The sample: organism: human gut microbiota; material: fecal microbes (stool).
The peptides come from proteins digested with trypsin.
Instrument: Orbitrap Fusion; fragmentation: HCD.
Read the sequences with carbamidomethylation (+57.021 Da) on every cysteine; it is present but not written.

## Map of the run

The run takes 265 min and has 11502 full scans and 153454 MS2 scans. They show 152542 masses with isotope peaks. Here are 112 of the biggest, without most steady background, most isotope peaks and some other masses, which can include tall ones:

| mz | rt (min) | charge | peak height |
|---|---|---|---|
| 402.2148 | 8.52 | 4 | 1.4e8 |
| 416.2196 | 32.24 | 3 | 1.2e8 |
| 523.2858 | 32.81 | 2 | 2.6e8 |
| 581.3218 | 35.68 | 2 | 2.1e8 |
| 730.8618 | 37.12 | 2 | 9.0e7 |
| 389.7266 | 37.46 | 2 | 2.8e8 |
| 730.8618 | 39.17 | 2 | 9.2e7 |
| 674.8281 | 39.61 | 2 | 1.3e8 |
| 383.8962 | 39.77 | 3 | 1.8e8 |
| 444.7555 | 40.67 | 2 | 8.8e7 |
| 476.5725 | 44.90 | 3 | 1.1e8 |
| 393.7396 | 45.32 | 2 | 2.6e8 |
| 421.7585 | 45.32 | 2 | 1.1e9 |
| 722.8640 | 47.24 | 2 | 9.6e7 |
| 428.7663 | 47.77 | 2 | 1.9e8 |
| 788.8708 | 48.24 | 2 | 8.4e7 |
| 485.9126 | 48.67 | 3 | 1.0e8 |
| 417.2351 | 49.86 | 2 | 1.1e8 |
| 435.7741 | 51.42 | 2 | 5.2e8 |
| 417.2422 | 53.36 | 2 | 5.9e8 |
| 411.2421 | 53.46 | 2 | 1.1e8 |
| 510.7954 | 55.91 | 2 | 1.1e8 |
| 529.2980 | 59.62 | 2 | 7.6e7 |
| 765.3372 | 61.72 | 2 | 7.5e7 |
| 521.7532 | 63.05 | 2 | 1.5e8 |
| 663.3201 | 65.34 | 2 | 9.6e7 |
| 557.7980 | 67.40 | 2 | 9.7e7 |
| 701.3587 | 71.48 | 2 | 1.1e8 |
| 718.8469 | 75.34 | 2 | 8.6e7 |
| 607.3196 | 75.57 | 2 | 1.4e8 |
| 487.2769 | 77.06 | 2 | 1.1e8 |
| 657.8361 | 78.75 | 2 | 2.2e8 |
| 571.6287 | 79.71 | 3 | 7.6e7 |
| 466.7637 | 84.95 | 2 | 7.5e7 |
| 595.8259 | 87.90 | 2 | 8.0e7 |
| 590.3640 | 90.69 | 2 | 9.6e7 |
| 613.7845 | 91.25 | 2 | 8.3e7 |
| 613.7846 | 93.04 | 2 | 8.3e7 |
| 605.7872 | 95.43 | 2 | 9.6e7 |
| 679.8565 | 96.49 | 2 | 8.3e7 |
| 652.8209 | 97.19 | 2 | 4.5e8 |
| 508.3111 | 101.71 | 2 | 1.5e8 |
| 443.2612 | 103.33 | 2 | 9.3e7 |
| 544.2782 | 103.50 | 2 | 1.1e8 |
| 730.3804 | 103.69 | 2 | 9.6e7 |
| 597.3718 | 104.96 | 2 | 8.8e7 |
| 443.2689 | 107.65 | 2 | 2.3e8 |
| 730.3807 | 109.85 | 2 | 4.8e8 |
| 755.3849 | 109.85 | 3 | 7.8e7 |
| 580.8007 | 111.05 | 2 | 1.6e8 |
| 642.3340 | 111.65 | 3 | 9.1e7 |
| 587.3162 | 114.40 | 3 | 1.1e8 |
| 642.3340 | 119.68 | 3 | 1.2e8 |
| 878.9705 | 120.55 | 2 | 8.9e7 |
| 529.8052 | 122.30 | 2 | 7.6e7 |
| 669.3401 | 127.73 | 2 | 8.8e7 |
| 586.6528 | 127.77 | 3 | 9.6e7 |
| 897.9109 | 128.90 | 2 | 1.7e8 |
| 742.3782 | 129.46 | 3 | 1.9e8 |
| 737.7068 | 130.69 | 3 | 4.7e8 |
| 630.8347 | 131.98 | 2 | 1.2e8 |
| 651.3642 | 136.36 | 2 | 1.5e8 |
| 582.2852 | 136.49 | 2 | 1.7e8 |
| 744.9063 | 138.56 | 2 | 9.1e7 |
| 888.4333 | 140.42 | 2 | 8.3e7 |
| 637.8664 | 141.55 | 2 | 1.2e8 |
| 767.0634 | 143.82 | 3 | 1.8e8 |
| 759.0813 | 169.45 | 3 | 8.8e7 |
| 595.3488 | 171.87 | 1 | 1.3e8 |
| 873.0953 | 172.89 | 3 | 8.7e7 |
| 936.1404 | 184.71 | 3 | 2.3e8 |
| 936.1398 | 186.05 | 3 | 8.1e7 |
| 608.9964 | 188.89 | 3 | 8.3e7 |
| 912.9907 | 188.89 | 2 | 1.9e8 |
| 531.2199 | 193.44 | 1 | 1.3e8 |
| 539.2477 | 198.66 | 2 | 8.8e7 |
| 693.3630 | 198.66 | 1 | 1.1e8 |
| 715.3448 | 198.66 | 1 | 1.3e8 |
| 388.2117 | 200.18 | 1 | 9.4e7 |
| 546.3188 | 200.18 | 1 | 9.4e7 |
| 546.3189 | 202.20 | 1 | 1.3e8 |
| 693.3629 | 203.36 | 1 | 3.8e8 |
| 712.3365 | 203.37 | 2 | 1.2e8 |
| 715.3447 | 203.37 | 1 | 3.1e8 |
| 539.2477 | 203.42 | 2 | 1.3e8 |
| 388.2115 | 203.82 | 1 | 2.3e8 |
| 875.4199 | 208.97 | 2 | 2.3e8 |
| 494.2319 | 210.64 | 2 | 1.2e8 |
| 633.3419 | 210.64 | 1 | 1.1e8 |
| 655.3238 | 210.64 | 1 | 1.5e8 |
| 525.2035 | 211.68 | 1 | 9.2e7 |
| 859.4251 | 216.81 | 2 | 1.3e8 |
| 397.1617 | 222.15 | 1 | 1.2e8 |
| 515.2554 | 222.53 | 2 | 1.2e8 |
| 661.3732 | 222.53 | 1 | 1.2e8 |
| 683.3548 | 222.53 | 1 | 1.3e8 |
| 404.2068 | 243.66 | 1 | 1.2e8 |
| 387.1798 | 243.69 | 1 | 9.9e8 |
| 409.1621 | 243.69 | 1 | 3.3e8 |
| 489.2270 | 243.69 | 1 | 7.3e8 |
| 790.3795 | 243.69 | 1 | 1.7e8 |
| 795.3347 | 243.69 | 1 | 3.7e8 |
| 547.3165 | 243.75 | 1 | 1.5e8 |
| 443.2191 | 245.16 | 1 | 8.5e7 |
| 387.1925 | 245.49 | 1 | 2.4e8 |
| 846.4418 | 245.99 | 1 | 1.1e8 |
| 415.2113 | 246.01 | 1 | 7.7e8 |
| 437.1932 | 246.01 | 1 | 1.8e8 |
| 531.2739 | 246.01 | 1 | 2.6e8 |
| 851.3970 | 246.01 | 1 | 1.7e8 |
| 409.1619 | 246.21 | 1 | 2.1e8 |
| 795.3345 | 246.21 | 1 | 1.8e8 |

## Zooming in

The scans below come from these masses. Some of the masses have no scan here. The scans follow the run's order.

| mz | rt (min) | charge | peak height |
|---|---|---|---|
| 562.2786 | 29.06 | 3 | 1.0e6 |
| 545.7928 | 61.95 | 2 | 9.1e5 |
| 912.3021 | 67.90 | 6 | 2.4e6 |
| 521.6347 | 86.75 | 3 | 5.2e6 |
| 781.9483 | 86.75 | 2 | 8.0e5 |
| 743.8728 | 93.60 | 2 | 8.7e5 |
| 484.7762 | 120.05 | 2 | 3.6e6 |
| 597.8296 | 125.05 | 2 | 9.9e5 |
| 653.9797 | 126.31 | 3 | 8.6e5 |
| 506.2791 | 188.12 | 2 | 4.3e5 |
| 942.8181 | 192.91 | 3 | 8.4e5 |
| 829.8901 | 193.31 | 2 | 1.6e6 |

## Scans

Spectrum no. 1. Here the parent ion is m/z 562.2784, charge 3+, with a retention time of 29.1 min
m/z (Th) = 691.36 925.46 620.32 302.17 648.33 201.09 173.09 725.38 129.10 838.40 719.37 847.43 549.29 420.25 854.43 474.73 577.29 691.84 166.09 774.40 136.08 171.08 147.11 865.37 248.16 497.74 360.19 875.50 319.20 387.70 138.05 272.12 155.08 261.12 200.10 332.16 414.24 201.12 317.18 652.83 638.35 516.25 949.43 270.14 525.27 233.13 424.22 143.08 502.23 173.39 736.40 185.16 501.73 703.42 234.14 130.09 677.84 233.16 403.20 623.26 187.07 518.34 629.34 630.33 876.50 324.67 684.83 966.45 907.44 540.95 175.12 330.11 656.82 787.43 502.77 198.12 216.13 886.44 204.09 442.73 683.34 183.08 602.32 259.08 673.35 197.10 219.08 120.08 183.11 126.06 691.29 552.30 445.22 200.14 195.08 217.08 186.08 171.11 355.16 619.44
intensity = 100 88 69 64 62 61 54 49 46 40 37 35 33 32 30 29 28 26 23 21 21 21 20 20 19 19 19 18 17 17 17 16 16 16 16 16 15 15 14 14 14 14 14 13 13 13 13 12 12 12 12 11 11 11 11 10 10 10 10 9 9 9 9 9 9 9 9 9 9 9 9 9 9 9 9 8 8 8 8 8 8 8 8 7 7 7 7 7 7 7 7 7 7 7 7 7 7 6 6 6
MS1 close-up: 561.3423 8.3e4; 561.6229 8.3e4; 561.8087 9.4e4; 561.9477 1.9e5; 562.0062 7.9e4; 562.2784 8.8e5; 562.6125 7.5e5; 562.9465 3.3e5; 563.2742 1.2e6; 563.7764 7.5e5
Candidates, best first:
* KSTPYAAQM(ox)AAETATK: 0.99
What each peak is: y1 +K at 147.11, y2 +T at 248.16, y3 +A at 319.20, y4 +T at 420.25, y5 +E at 549.29, y6 +A at 620.32, y7 +A at 691.36, y8 +M(ox) at 838.40, y9 +Q at 966.45, y13²⁺ at 684.83, b2 +KS at 216.13, b3 +T at 317.18, b4 +P at 414.24, b5 +Y at 577.29, b6 +A at 648.33, b6²⁺ at 324.67, b7 +A at 719.37, b7²⁺ at 360.19, b8 +Q at 847.43, b8²⁺ at 424.22, b9²⁺ +M(ox) at 497.74, y1-H2O at 129.10, y1-NH3 at 130.09, y3-NH3 at 302.17, y7-H2O at 673.35, y8-CH4SO at 774.40, y9-NH3 at 949.43, y9-H2O²⁺ at 474.73, y13-CH4SO²⁺ at 652.83, b2-H2O at 198.12, parent-CH4SO³⁺ at 540.95, AA internal at 143.08, TA-H2O internal at 155.08, TA internal at 173.09, AE-H2O internal at 183.08, AQ internal at 200.10, AE internal at 201.09, M(ox)A internal at 219.08, PY-CO internal at 233.13, PY internal at 261.12, AAE internal at 272.12, PYA internal at 332.16, PYAA internal at 403.20, immonium Y at 136.08

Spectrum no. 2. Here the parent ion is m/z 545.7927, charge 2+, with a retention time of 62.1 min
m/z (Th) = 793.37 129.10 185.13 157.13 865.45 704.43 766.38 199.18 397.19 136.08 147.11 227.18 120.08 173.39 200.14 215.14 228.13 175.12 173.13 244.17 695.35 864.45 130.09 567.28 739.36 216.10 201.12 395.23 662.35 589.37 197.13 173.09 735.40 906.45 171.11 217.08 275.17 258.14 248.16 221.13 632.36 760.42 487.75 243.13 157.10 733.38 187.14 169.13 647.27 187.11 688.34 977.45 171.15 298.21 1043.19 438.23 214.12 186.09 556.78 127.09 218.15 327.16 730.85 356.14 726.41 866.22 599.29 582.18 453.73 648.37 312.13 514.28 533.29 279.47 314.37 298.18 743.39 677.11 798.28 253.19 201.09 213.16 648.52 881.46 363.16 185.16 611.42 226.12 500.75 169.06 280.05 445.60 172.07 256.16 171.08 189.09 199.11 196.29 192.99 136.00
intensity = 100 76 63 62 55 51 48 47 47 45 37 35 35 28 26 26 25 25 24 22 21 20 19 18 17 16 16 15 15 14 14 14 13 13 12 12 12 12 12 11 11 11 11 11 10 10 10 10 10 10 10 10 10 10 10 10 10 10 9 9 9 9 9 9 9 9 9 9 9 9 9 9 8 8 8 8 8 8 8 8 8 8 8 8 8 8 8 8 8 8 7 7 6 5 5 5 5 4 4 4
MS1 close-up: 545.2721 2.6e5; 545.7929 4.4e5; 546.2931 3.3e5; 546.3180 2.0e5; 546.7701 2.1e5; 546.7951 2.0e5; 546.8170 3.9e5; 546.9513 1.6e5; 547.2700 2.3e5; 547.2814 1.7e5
Candidates, best first:
* ALLPEEYQK: 0.99
What each peak is: y1 +K at 147.11, y2 +Q at 275.17, y3 +Y at 438.23, y4 +E at 567.28, y6 +PE at 793.37, y6²⁺ at 397.19, y7 +L at 906.45, y7²⁺ at 453.73, b2 +AL at 185.13, b3 +L at 298.21, y1-H2O at 129.10, y1-NH3 at 130.09, y2-NH3 at 258.14, a2 at 157.13, PEE internal at 356.14, PEEYQ internal at 647.27, immonium Y at 136.08

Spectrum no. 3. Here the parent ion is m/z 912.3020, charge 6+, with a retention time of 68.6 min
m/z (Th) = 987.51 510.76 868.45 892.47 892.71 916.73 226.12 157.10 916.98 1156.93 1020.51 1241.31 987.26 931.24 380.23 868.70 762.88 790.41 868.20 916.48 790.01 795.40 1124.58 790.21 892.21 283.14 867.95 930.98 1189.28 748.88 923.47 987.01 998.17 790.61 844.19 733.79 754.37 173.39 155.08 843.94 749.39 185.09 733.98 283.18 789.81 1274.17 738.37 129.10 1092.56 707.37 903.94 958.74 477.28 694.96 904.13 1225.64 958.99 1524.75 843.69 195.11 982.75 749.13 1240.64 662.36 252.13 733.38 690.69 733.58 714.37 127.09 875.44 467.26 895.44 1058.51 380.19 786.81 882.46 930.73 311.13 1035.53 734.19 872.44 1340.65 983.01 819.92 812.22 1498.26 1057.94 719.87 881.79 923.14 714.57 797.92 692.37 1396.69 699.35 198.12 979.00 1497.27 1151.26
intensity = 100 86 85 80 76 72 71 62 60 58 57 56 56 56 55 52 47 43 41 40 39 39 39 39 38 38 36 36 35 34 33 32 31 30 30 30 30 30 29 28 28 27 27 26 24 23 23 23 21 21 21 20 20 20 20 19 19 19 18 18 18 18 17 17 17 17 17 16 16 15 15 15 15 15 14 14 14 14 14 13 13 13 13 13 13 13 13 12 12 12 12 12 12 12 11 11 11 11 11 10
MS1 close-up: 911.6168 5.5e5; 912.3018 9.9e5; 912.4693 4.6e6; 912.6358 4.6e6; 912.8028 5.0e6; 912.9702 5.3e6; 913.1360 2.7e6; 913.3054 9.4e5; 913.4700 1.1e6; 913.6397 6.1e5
Candidates, best first: unidentified

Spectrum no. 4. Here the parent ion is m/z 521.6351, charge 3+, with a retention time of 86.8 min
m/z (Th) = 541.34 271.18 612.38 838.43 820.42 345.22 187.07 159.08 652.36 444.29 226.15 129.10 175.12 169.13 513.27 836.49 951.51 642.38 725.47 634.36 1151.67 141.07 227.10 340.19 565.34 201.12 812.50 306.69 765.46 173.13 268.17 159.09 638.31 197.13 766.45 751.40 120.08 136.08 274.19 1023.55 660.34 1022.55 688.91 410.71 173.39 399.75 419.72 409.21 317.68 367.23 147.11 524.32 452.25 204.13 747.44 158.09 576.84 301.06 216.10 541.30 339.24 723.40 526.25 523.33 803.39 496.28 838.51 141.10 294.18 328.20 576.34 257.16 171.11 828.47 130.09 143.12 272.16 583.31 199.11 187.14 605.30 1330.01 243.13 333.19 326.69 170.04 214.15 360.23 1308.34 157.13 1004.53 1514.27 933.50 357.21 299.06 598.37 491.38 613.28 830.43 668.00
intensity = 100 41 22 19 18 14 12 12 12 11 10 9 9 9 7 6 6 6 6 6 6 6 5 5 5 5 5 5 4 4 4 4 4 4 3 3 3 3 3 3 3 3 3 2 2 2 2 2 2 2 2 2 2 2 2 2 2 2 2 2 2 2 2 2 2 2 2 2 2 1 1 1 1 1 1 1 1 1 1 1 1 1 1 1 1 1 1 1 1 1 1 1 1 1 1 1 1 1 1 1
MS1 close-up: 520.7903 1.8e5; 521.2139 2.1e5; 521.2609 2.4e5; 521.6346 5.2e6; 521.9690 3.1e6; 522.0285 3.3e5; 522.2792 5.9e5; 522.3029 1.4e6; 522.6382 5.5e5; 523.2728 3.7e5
Candidates, best first:
* GEPKPELSLAPVAVR: 0.99
What each peak is: y1 +R at 175.12, y2 +V at 274.19, y3 +A at 345.22, y4 +V at 444.29, y5 +P at 541.34, y5²⁺ at 271.18, y6 +A at 612.38, y6²⁺ at 306.69, y7 +L at 725.47, y8 +S at 812.50, y11 +PEL at 1151.67, y11²⁺ at 576.34, y13²⁺ +PK at 688.91, b2 +GE at 187.07, b6 at 638.31, b7 +L at 751.40, b8 +S at 838.43, b8²⁺ at 419.72, b9 +L at 951.51, b10 +A at 1022.55, y1-NH3 at 158.09, y2-NH3 at 257.16, y3-NH3 at 328.20, y5-NH3 at 524.32, b8-H2O at 820.42, b8-H2O²⁺ at 410.71, b9-H2O at 933.50, a2 at 159.08, a7 at 723.40, VA-CO internal at 143.12, PV-CO internal at 169.13, VA internal at 171.11, LS-CO internal at 173.13, PV internal at 197.13, EP-CO internal at 199.11, LS internal at 201.12, PK internal at 226.15, EP internal at 227.10, EL internal at 243.13, APV internal at 268.17, SLA internal at 272.16, PEL internal at 340.19, PVAV internal at 367.23, EPKP internal at 452.25, PKPEL internal at 565.34, PKPELS internal at 652.36, y11²⁺ isotope at 576.84, b10 isotope at 1023.55

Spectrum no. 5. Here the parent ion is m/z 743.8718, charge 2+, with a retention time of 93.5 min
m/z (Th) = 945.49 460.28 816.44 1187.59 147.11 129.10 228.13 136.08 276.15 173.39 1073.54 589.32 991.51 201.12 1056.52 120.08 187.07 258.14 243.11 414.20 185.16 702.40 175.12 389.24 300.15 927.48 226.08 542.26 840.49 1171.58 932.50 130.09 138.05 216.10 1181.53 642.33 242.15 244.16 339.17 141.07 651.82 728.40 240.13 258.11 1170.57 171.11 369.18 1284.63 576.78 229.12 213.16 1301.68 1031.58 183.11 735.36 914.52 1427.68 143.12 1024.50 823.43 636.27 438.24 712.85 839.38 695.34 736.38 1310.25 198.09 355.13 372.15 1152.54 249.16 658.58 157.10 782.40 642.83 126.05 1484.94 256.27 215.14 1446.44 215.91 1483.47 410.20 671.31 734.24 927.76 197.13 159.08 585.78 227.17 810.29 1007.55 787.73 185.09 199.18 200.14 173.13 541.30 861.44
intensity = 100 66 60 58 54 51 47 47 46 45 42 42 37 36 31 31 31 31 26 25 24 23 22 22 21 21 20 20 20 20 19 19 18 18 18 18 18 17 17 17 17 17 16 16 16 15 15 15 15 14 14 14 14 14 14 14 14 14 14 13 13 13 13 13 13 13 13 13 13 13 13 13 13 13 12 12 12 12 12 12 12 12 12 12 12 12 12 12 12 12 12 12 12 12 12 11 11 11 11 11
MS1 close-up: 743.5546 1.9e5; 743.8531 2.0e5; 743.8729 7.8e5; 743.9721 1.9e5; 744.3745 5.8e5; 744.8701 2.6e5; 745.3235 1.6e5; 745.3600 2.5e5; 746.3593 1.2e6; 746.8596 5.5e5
Candidates, best first: unassigned

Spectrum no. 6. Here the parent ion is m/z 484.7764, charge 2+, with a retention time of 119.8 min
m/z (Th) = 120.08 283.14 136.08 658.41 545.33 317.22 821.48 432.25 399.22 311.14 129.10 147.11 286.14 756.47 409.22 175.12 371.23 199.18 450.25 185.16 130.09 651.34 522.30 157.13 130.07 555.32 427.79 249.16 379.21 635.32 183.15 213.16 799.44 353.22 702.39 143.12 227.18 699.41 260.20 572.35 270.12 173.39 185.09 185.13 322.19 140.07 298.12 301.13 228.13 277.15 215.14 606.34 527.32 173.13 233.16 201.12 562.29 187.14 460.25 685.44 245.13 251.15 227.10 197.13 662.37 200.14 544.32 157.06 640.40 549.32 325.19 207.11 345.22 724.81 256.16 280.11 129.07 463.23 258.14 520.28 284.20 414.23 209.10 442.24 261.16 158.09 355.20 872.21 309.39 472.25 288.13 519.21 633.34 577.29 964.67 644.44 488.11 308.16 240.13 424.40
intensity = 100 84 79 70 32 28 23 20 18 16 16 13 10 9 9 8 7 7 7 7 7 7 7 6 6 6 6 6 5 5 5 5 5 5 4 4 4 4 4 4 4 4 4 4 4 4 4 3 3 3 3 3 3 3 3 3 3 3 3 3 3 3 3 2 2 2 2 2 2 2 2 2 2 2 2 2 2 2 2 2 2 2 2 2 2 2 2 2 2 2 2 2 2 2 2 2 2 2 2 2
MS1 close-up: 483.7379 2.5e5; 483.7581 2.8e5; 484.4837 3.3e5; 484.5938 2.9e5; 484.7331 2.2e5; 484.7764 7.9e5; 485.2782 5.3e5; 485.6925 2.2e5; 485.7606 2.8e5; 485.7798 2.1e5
Candidates, best first:
* FYIIDGIK: 0.99
What each peak is: y1 +K at 147.11, y2 +I at 260.20, y3 +G at 317.22, y4 +D at 432.25, y5 +I at 545.33, y6 +I at 658.41, y7 +Y at 821.48, b2 +FY at 311.14, y1-H2O at 129.10, y1-NH3 at 130.09, y4-H2O at 414.23, y5-H2O at 527.32, y6-H2O at 640.40, a2 at 283.14, II-CO internal at 199.18, II internal at 227.18, YI-CO internal at 249.16, YI internal at 277.15, IDG internal at 286.14, IIDG internal at 399.22, immonium F at 120.08, immonium Y at 136.08

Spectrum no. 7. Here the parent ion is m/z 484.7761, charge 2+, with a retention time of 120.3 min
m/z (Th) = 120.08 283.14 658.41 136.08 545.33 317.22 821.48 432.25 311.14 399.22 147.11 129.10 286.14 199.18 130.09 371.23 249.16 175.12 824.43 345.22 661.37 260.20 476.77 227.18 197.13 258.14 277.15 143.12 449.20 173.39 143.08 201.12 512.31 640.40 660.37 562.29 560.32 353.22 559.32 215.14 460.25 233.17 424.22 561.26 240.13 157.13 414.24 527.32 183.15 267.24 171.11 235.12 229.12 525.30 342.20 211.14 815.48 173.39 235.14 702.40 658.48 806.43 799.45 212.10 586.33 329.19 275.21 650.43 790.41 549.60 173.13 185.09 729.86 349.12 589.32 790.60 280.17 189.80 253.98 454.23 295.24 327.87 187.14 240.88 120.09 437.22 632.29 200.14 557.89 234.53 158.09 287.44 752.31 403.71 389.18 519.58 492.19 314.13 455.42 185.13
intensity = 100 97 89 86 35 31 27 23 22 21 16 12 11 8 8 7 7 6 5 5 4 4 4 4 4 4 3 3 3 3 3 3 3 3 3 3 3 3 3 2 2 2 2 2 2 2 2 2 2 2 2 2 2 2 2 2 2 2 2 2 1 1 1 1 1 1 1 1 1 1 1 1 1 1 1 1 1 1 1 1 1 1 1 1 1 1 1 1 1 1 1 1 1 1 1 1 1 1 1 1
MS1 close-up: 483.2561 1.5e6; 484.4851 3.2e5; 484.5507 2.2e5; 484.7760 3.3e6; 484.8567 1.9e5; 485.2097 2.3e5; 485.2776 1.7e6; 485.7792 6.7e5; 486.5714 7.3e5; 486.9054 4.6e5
Same precursor as scan 6 and at about the same time. Shared peaks include that scan's b2, y1, y2, y3, y4, y5, y6 and y7.
Candidates, best first:
* FYIIDGIK: 0.99
What each peak is: y1 +K at 147.11, y2 +I at 260.20, y3 +G at 317.22, y4 +D at 432.25, y5 +I at 545.33, y6 +I at 658.41, y7 +Y at 821.48, b2 +FY at 311.14, b3 +I at 424.22, y1-H2O at 129.10, y1-NH3 at 130.09, y4-H2O at 414.24, y5-H2O at 527.32, y6-H2O at 640.40, a2 at 283.14, GI-CO internal at 143.12, GI internal at 171.11, II-CO internal at 199.18, ID-CO internal at 201.12, II internal at 227.18, ID internal at 229.12, YI-CO internal at 249.16, YI internal at 277.15, IDG internal at 286.14, IID internal at 342.20, IIDG internal at 399.22, immonium F at 120.08, immonium Y at 136.08

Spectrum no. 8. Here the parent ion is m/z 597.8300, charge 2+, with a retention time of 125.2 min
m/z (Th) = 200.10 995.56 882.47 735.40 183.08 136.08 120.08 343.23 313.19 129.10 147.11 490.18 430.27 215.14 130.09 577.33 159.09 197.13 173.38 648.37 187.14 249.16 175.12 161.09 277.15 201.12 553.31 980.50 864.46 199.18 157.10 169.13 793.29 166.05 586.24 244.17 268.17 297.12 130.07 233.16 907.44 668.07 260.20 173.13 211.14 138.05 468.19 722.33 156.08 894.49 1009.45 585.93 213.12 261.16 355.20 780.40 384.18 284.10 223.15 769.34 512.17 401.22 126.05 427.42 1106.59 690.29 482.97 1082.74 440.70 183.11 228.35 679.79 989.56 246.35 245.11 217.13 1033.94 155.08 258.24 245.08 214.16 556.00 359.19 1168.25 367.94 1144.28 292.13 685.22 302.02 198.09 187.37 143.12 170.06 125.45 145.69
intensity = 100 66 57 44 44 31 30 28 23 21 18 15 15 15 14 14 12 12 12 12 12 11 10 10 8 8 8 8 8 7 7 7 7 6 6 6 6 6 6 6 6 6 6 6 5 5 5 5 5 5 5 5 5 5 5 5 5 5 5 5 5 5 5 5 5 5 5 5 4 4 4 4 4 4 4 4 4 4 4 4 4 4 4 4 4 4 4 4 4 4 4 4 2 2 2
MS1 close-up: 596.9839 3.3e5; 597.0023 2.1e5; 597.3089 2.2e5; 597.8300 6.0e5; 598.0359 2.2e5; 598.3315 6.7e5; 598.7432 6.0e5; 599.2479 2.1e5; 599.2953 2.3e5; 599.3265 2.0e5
Candidates, best first:
* AQLFSAFSPVK: 0.99
What each peak is: y1 +K at 147.11, y3 +PV at 343.23, y4 +S at 430.27, y5 +F at 577.33, y6 +A at 648.37, y7 +S at 735.40, y8 +F at 882.47, y9 +L at 995.56, b2 +AQ at 200.10, b3 +L at 313.19, y1-H2O at 129.10, y1-NH3 at 130.09, y8-H2O at 864.46, y10-NH3 at 1106.59, y10-H2O²⁺ at 553.31, b2-NH3 at 183.08, PV-CO internal at 169.13, PV internal at 197.13, LF-CO internal at 233.16, LF internal at 261.16, immonium F at 120.08

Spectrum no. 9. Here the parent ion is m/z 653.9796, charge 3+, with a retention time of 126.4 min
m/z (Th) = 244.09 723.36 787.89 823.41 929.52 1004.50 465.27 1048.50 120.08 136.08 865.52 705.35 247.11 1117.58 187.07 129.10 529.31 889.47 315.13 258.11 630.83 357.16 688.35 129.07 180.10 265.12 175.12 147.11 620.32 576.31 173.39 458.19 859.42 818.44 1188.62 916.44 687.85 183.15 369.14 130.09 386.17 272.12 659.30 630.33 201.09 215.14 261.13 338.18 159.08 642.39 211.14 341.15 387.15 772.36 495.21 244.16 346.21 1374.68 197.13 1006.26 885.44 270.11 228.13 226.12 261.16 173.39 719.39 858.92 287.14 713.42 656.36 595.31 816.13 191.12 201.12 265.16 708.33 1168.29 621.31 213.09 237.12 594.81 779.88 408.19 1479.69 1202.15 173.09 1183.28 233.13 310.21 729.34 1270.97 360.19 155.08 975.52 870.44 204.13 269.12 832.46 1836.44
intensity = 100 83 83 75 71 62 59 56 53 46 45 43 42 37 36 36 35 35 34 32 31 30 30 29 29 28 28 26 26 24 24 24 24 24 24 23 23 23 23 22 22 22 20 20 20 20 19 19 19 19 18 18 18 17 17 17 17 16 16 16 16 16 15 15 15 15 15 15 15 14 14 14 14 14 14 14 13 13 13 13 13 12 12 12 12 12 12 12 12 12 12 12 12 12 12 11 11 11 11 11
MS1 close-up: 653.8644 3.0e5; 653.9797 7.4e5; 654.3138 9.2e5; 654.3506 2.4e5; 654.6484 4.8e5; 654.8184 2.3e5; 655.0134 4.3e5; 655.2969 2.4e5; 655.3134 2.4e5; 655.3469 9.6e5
Candidates, best first:
* GADAAEADAALDAIEESGRK: 0.98
What each peak is: y1 +K at 147.11, y5 at 576.31, y6 +E at 705.35, y7 +I at 818.44, y8 +A at 889.47, y9 +D at 1004.50, y10 +L at 1117.58, y11 +A at 1188.62, y11²⁺ at 594.81, y12²⁺ +A at 630.33, y13 +D at 1374.68, y13²⁺ at 687.85, y14²⁺ +A at 723.36, y15²⁺ +E at 787.89, y16²⁺ +A at 823.41, y17²⁺ +A at 858.92, y18²⁺ +D at 916.44, b2 +GA at 129.07, b3 +D at 244.09, b4 +A at 315.13, b5 +A at 386.17, y1-H2O at 129.10, y1-NH3 at 130.09, a4 at 287.14, ADA internal at 258.11, AAE internal at 272.12, DAAE internal at 387.15, y11²⁺ isotope at 595.31, y13²⁺ isotope at 688.35, y17²⁺ isotope at 859.42

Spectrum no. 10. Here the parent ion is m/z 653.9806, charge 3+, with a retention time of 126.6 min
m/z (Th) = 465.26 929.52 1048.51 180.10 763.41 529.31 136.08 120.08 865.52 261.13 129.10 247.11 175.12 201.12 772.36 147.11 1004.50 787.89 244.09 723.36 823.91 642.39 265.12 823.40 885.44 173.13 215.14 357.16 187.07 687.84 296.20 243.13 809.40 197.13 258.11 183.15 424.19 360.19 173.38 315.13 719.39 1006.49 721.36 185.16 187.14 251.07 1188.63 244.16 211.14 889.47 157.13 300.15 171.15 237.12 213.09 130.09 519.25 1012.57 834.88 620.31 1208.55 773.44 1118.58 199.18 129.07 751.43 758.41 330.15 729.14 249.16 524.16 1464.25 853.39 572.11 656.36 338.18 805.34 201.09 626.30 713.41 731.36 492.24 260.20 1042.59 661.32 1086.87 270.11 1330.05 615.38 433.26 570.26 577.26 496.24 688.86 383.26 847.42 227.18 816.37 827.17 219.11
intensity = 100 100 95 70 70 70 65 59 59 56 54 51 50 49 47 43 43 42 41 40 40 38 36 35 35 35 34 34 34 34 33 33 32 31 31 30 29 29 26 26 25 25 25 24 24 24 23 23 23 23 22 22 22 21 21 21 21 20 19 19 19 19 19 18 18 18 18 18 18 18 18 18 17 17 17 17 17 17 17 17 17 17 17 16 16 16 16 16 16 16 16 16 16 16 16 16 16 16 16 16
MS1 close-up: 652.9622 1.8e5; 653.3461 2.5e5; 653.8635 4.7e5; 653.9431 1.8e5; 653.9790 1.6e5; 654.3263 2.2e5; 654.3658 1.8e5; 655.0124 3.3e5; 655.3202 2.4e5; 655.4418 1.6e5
The same precursor as scan 9 and at about the same time. Shared peaks include scan 9's y1, y8, y9, y11, y13²⁺, y14²⁺, y15²⁺ and y16²⁺.
Candidates, best first:
* GADAAEADAALDAIEESGRK: 0.90
What each peak is: y1 +K at 147.11, y8 at 889.47, y9 +D at 1004.50, y11 +AL at 1188.63, y13²⁺ +DA at 687.84, y14²⁺ +A at 723.36, y15²⁺ +E at 787.89, y16²⁺ +A at 823.40, b2 +GA at 129.07, b3 +D at 244.09, b4 +A at 315.13, y1-H2O at 129.10, y1-NH3 at 130.09, y16²⁺ isotope at 823.91

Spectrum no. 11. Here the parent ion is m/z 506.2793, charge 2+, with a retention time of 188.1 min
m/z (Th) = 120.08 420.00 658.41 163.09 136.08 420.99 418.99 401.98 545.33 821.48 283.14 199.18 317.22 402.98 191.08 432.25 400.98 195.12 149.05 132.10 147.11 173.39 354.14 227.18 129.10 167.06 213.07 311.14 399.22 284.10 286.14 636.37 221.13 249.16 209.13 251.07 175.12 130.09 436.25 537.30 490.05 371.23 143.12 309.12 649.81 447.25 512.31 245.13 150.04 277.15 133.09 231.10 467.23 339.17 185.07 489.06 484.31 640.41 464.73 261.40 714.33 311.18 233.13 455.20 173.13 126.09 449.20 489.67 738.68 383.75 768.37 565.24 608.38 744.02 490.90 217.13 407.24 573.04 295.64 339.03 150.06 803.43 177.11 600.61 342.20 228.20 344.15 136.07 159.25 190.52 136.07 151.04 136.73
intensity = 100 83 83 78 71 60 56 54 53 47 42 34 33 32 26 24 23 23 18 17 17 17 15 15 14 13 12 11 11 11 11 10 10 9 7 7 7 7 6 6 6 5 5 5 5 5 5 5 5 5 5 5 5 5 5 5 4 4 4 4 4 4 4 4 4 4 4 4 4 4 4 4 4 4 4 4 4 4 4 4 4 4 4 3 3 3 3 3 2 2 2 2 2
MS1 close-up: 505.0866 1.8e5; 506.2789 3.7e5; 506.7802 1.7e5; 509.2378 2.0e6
Compared with scan 6, the neutral mass is about 43.01 Da heavier. Recurring here: scan 6's y1, y3, y4, y5, y6 and y7. Shifted by that mass: that scan's b2 to 354.14.
Candidates, best first:
* (carb)-FYIIDGIK: 0.85
What each peak is: y1 +K at 147.11, y3 +GI at 317.22, y4 +D at 432.25, y5 +I at 545.33, y6 +I at 658.41, y7 +Y at 821.48, b1 +(carb)-F at 191.08, b2 +Y at 354.14, b3 +I at 467.23, y1-H2O at 129.10, y1-NH3 at 130.09, y6-H2O at 640.41, a1 at 163.09, II-CO internal at 199.18, II internal at 227.18, YI-CO internal at 249.16, YI internal at 277.15, IDG internal at 286.14, IID internal at 342.20, IIDG internal at 399.22, immonium F at 120.08, immonium Y at 136.08

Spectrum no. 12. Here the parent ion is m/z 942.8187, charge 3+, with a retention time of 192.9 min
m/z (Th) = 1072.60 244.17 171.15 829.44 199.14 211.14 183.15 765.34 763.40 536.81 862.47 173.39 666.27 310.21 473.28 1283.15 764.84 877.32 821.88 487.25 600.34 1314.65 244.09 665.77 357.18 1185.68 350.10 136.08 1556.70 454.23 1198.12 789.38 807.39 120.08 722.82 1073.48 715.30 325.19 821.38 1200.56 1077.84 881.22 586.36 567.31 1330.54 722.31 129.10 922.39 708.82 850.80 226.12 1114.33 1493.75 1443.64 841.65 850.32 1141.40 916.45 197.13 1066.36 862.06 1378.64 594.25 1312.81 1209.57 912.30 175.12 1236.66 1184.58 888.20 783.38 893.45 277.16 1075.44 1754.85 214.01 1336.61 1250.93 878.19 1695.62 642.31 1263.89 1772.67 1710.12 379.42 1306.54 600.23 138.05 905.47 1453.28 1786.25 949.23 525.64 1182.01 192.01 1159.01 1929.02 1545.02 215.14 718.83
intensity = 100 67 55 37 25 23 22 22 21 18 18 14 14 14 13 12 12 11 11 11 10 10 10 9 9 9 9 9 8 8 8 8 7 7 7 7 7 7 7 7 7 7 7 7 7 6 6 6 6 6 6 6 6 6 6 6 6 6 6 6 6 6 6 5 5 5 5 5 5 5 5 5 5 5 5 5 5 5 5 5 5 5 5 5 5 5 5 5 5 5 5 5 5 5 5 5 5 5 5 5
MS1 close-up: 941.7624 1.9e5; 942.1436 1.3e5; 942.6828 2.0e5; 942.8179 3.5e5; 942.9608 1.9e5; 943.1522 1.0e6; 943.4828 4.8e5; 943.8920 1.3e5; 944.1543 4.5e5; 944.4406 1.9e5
Candidates, best first:
* VVSM(ox)DENFHPLNELIPLVYIQDPK: 0.90
What each peak is: y2 +PK at 244.17, y4 +QD at 487.25, y5 +I at 600.34, y6 +Y at 763.40, y7 +V at 862.47, y9 +PL at 1072.60, y9²⁺ at 536.81, y10 +I at 1185.68, y22²⁺ at 1314.65, b2 +VV at 199.14, b9 at 1075.44, b13²⁺ at 764.84, b14²⁺ +L at 821.38, b15 +I at 1754.85, y1-H2O at 129.10, b22-H2O²⁺ at 1283.15, a2 at 171.15, PLV internal at 310.21, PLN internal at 325.19, SM(ox)D internal at 350.10, LNE internal at 357.18, PLNE internal at 454.23, PLVY internal at 473.28, PLNEL internal at 567.31, PLVYI internal at 586.36, immonium F at 120.08, immonium Y at 136.08, b14²⁺ isotope at 821.88

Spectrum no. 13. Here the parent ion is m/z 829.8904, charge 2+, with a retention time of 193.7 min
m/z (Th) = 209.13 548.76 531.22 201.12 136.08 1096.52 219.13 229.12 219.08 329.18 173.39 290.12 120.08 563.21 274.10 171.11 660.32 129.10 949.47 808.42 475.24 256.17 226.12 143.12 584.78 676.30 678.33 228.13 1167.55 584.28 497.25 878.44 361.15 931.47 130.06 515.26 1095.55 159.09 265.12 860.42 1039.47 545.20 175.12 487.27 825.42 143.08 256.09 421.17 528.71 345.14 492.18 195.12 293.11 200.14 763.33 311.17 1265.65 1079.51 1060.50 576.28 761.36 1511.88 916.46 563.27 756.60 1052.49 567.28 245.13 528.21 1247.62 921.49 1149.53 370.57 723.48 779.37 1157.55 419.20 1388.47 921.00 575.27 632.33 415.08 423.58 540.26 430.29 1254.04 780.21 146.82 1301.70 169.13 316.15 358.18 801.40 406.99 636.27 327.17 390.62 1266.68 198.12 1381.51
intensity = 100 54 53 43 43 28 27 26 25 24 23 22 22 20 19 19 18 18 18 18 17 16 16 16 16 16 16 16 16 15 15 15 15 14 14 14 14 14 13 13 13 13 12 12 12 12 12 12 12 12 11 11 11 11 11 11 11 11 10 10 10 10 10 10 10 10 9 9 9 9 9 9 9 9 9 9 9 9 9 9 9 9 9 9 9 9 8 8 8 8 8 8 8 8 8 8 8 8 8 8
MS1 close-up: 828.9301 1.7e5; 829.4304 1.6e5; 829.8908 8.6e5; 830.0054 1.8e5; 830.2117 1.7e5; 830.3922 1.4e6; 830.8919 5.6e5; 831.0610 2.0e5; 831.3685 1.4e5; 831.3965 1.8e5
Candidates, best first:
* VAGTWYSLAM(ox)AASDIS: 0.99
What each peak is: y2 +IS at 219.13, y6 at 563.27, b2 +VA at 171.11, b3 +G at 228.13, b4 +T at 329.18, b5 +W at 515.26, b6 +Y at 678.33, b8 +SL at 878.44, b9 +A at 949.47, b10 +M(ox) at 1096.52, b11 +A at 1167.55, y2-H2O at 201.12, y3-H2O at 316.15, y8-H2O at 763.33, b4-H2O at 311.17, b5-H2O at 497.25, b6-H2O at 660.32, b8-H2O at 860.42, b9-H2O at 931.47, b11-H2O at 1149.53, a2 at 143.12, a3 at 200.14, a5 at 487.27, ASD-H2O internal at 256.09, ASD internal at 274.10, AM(ox)A internal at 290.12, AASD internal at 345.14, AM(ox)AA internal at 361.15, SLAM(ox) internal at 419.20, immonium Y at 136.08, immonium W at 159.09

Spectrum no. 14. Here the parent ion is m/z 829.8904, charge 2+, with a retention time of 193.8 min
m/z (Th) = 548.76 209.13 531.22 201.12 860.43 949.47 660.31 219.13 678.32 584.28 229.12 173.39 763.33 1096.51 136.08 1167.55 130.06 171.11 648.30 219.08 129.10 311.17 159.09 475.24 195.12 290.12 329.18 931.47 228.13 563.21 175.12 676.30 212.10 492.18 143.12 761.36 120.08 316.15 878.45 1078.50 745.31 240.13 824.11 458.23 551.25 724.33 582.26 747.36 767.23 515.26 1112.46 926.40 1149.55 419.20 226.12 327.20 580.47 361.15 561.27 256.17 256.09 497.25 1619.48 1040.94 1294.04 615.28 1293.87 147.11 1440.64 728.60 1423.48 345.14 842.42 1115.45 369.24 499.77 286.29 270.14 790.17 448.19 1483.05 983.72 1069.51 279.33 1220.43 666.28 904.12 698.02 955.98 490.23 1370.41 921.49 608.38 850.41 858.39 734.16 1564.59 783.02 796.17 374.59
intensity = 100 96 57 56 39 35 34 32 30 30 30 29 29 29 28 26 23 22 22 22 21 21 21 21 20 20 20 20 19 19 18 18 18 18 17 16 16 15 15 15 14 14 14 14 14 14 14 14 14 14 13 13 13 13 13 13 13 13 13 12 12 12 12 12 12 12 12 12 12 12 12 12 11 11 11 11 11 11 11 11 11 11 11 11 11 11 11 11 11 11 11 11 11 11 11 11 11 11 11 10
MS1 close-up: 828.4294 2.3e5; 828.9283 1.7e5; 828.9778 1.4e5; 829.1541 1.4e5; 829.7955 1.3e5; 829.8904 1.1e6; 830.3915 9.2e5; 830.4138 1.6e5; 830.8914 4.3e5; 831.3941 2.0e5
Same precursor as scan 13 and at about the same time. The peaks in common include scan 13's b4, b5, b6, b8, b9, b10, b11 and y2.
Candidates, best first:
* VAGTWYSLAM(ox)AASDIS: 0.99
What each peak is: y2 +IS at 219.13, b2 +VA at 171.11, b3 +G at 228.13, b4 +T at 329.18, b5 +W at 515.26, b6 +Y at 678.32, b8 +SL at 878.45, b9 +A at 949.47, b10 +M(ox) at 1096.51, b11 +A at 1167.55, b14 +ASD at 1440.64, y2-H2O at 201.12, y3-H2O at 316.15, y8-H2O at 763.33, b4-H2O at 311.17, b5-H2O at 497.25, b6-H2O at 660.31, b8-H2O at 860.43, b9-H2O at 931.47, b10-H2O at 1078.50, b11-H2O at 1149.55, a2 at 143.12, AM(ox)A internal at 290.12, AASD internal at 345.14, AM(ox)AA internal at 361.15, SLAM(ox) internal at 419.20, immonium Y at 136.08, immonium W at 159.09

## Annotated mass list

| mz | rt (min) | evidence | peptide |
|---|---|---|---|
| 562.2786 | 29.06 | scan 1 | KSTPYAAQM(ox)AAETATK |
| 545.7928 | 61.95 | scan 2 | ALLPEEYQK |
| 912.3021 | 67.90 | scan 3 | unknown |
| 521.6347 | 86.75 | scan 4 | GEPKPELSLAPVAVR |
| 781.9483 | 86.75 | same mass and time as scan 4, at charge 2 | GEPKPELSLAPVAVR |
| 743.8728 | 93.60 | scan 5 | unknown |
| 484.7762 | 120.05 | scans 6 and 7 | FYIIDGIK |
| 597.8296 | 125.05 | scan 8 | AQLFSAFSPVK |
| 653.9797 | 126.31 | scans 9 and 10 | GADAAEADAALDAIEESGRK |
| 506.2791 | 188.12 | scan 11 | (carb)-FYIIDGIK |
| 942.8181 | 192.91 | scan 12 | VVSM(ox)DENFHPLNELIPLVYIQDPK |
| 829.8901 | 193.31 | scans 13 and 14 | VAGTWYSLAM(ox)AASDIS |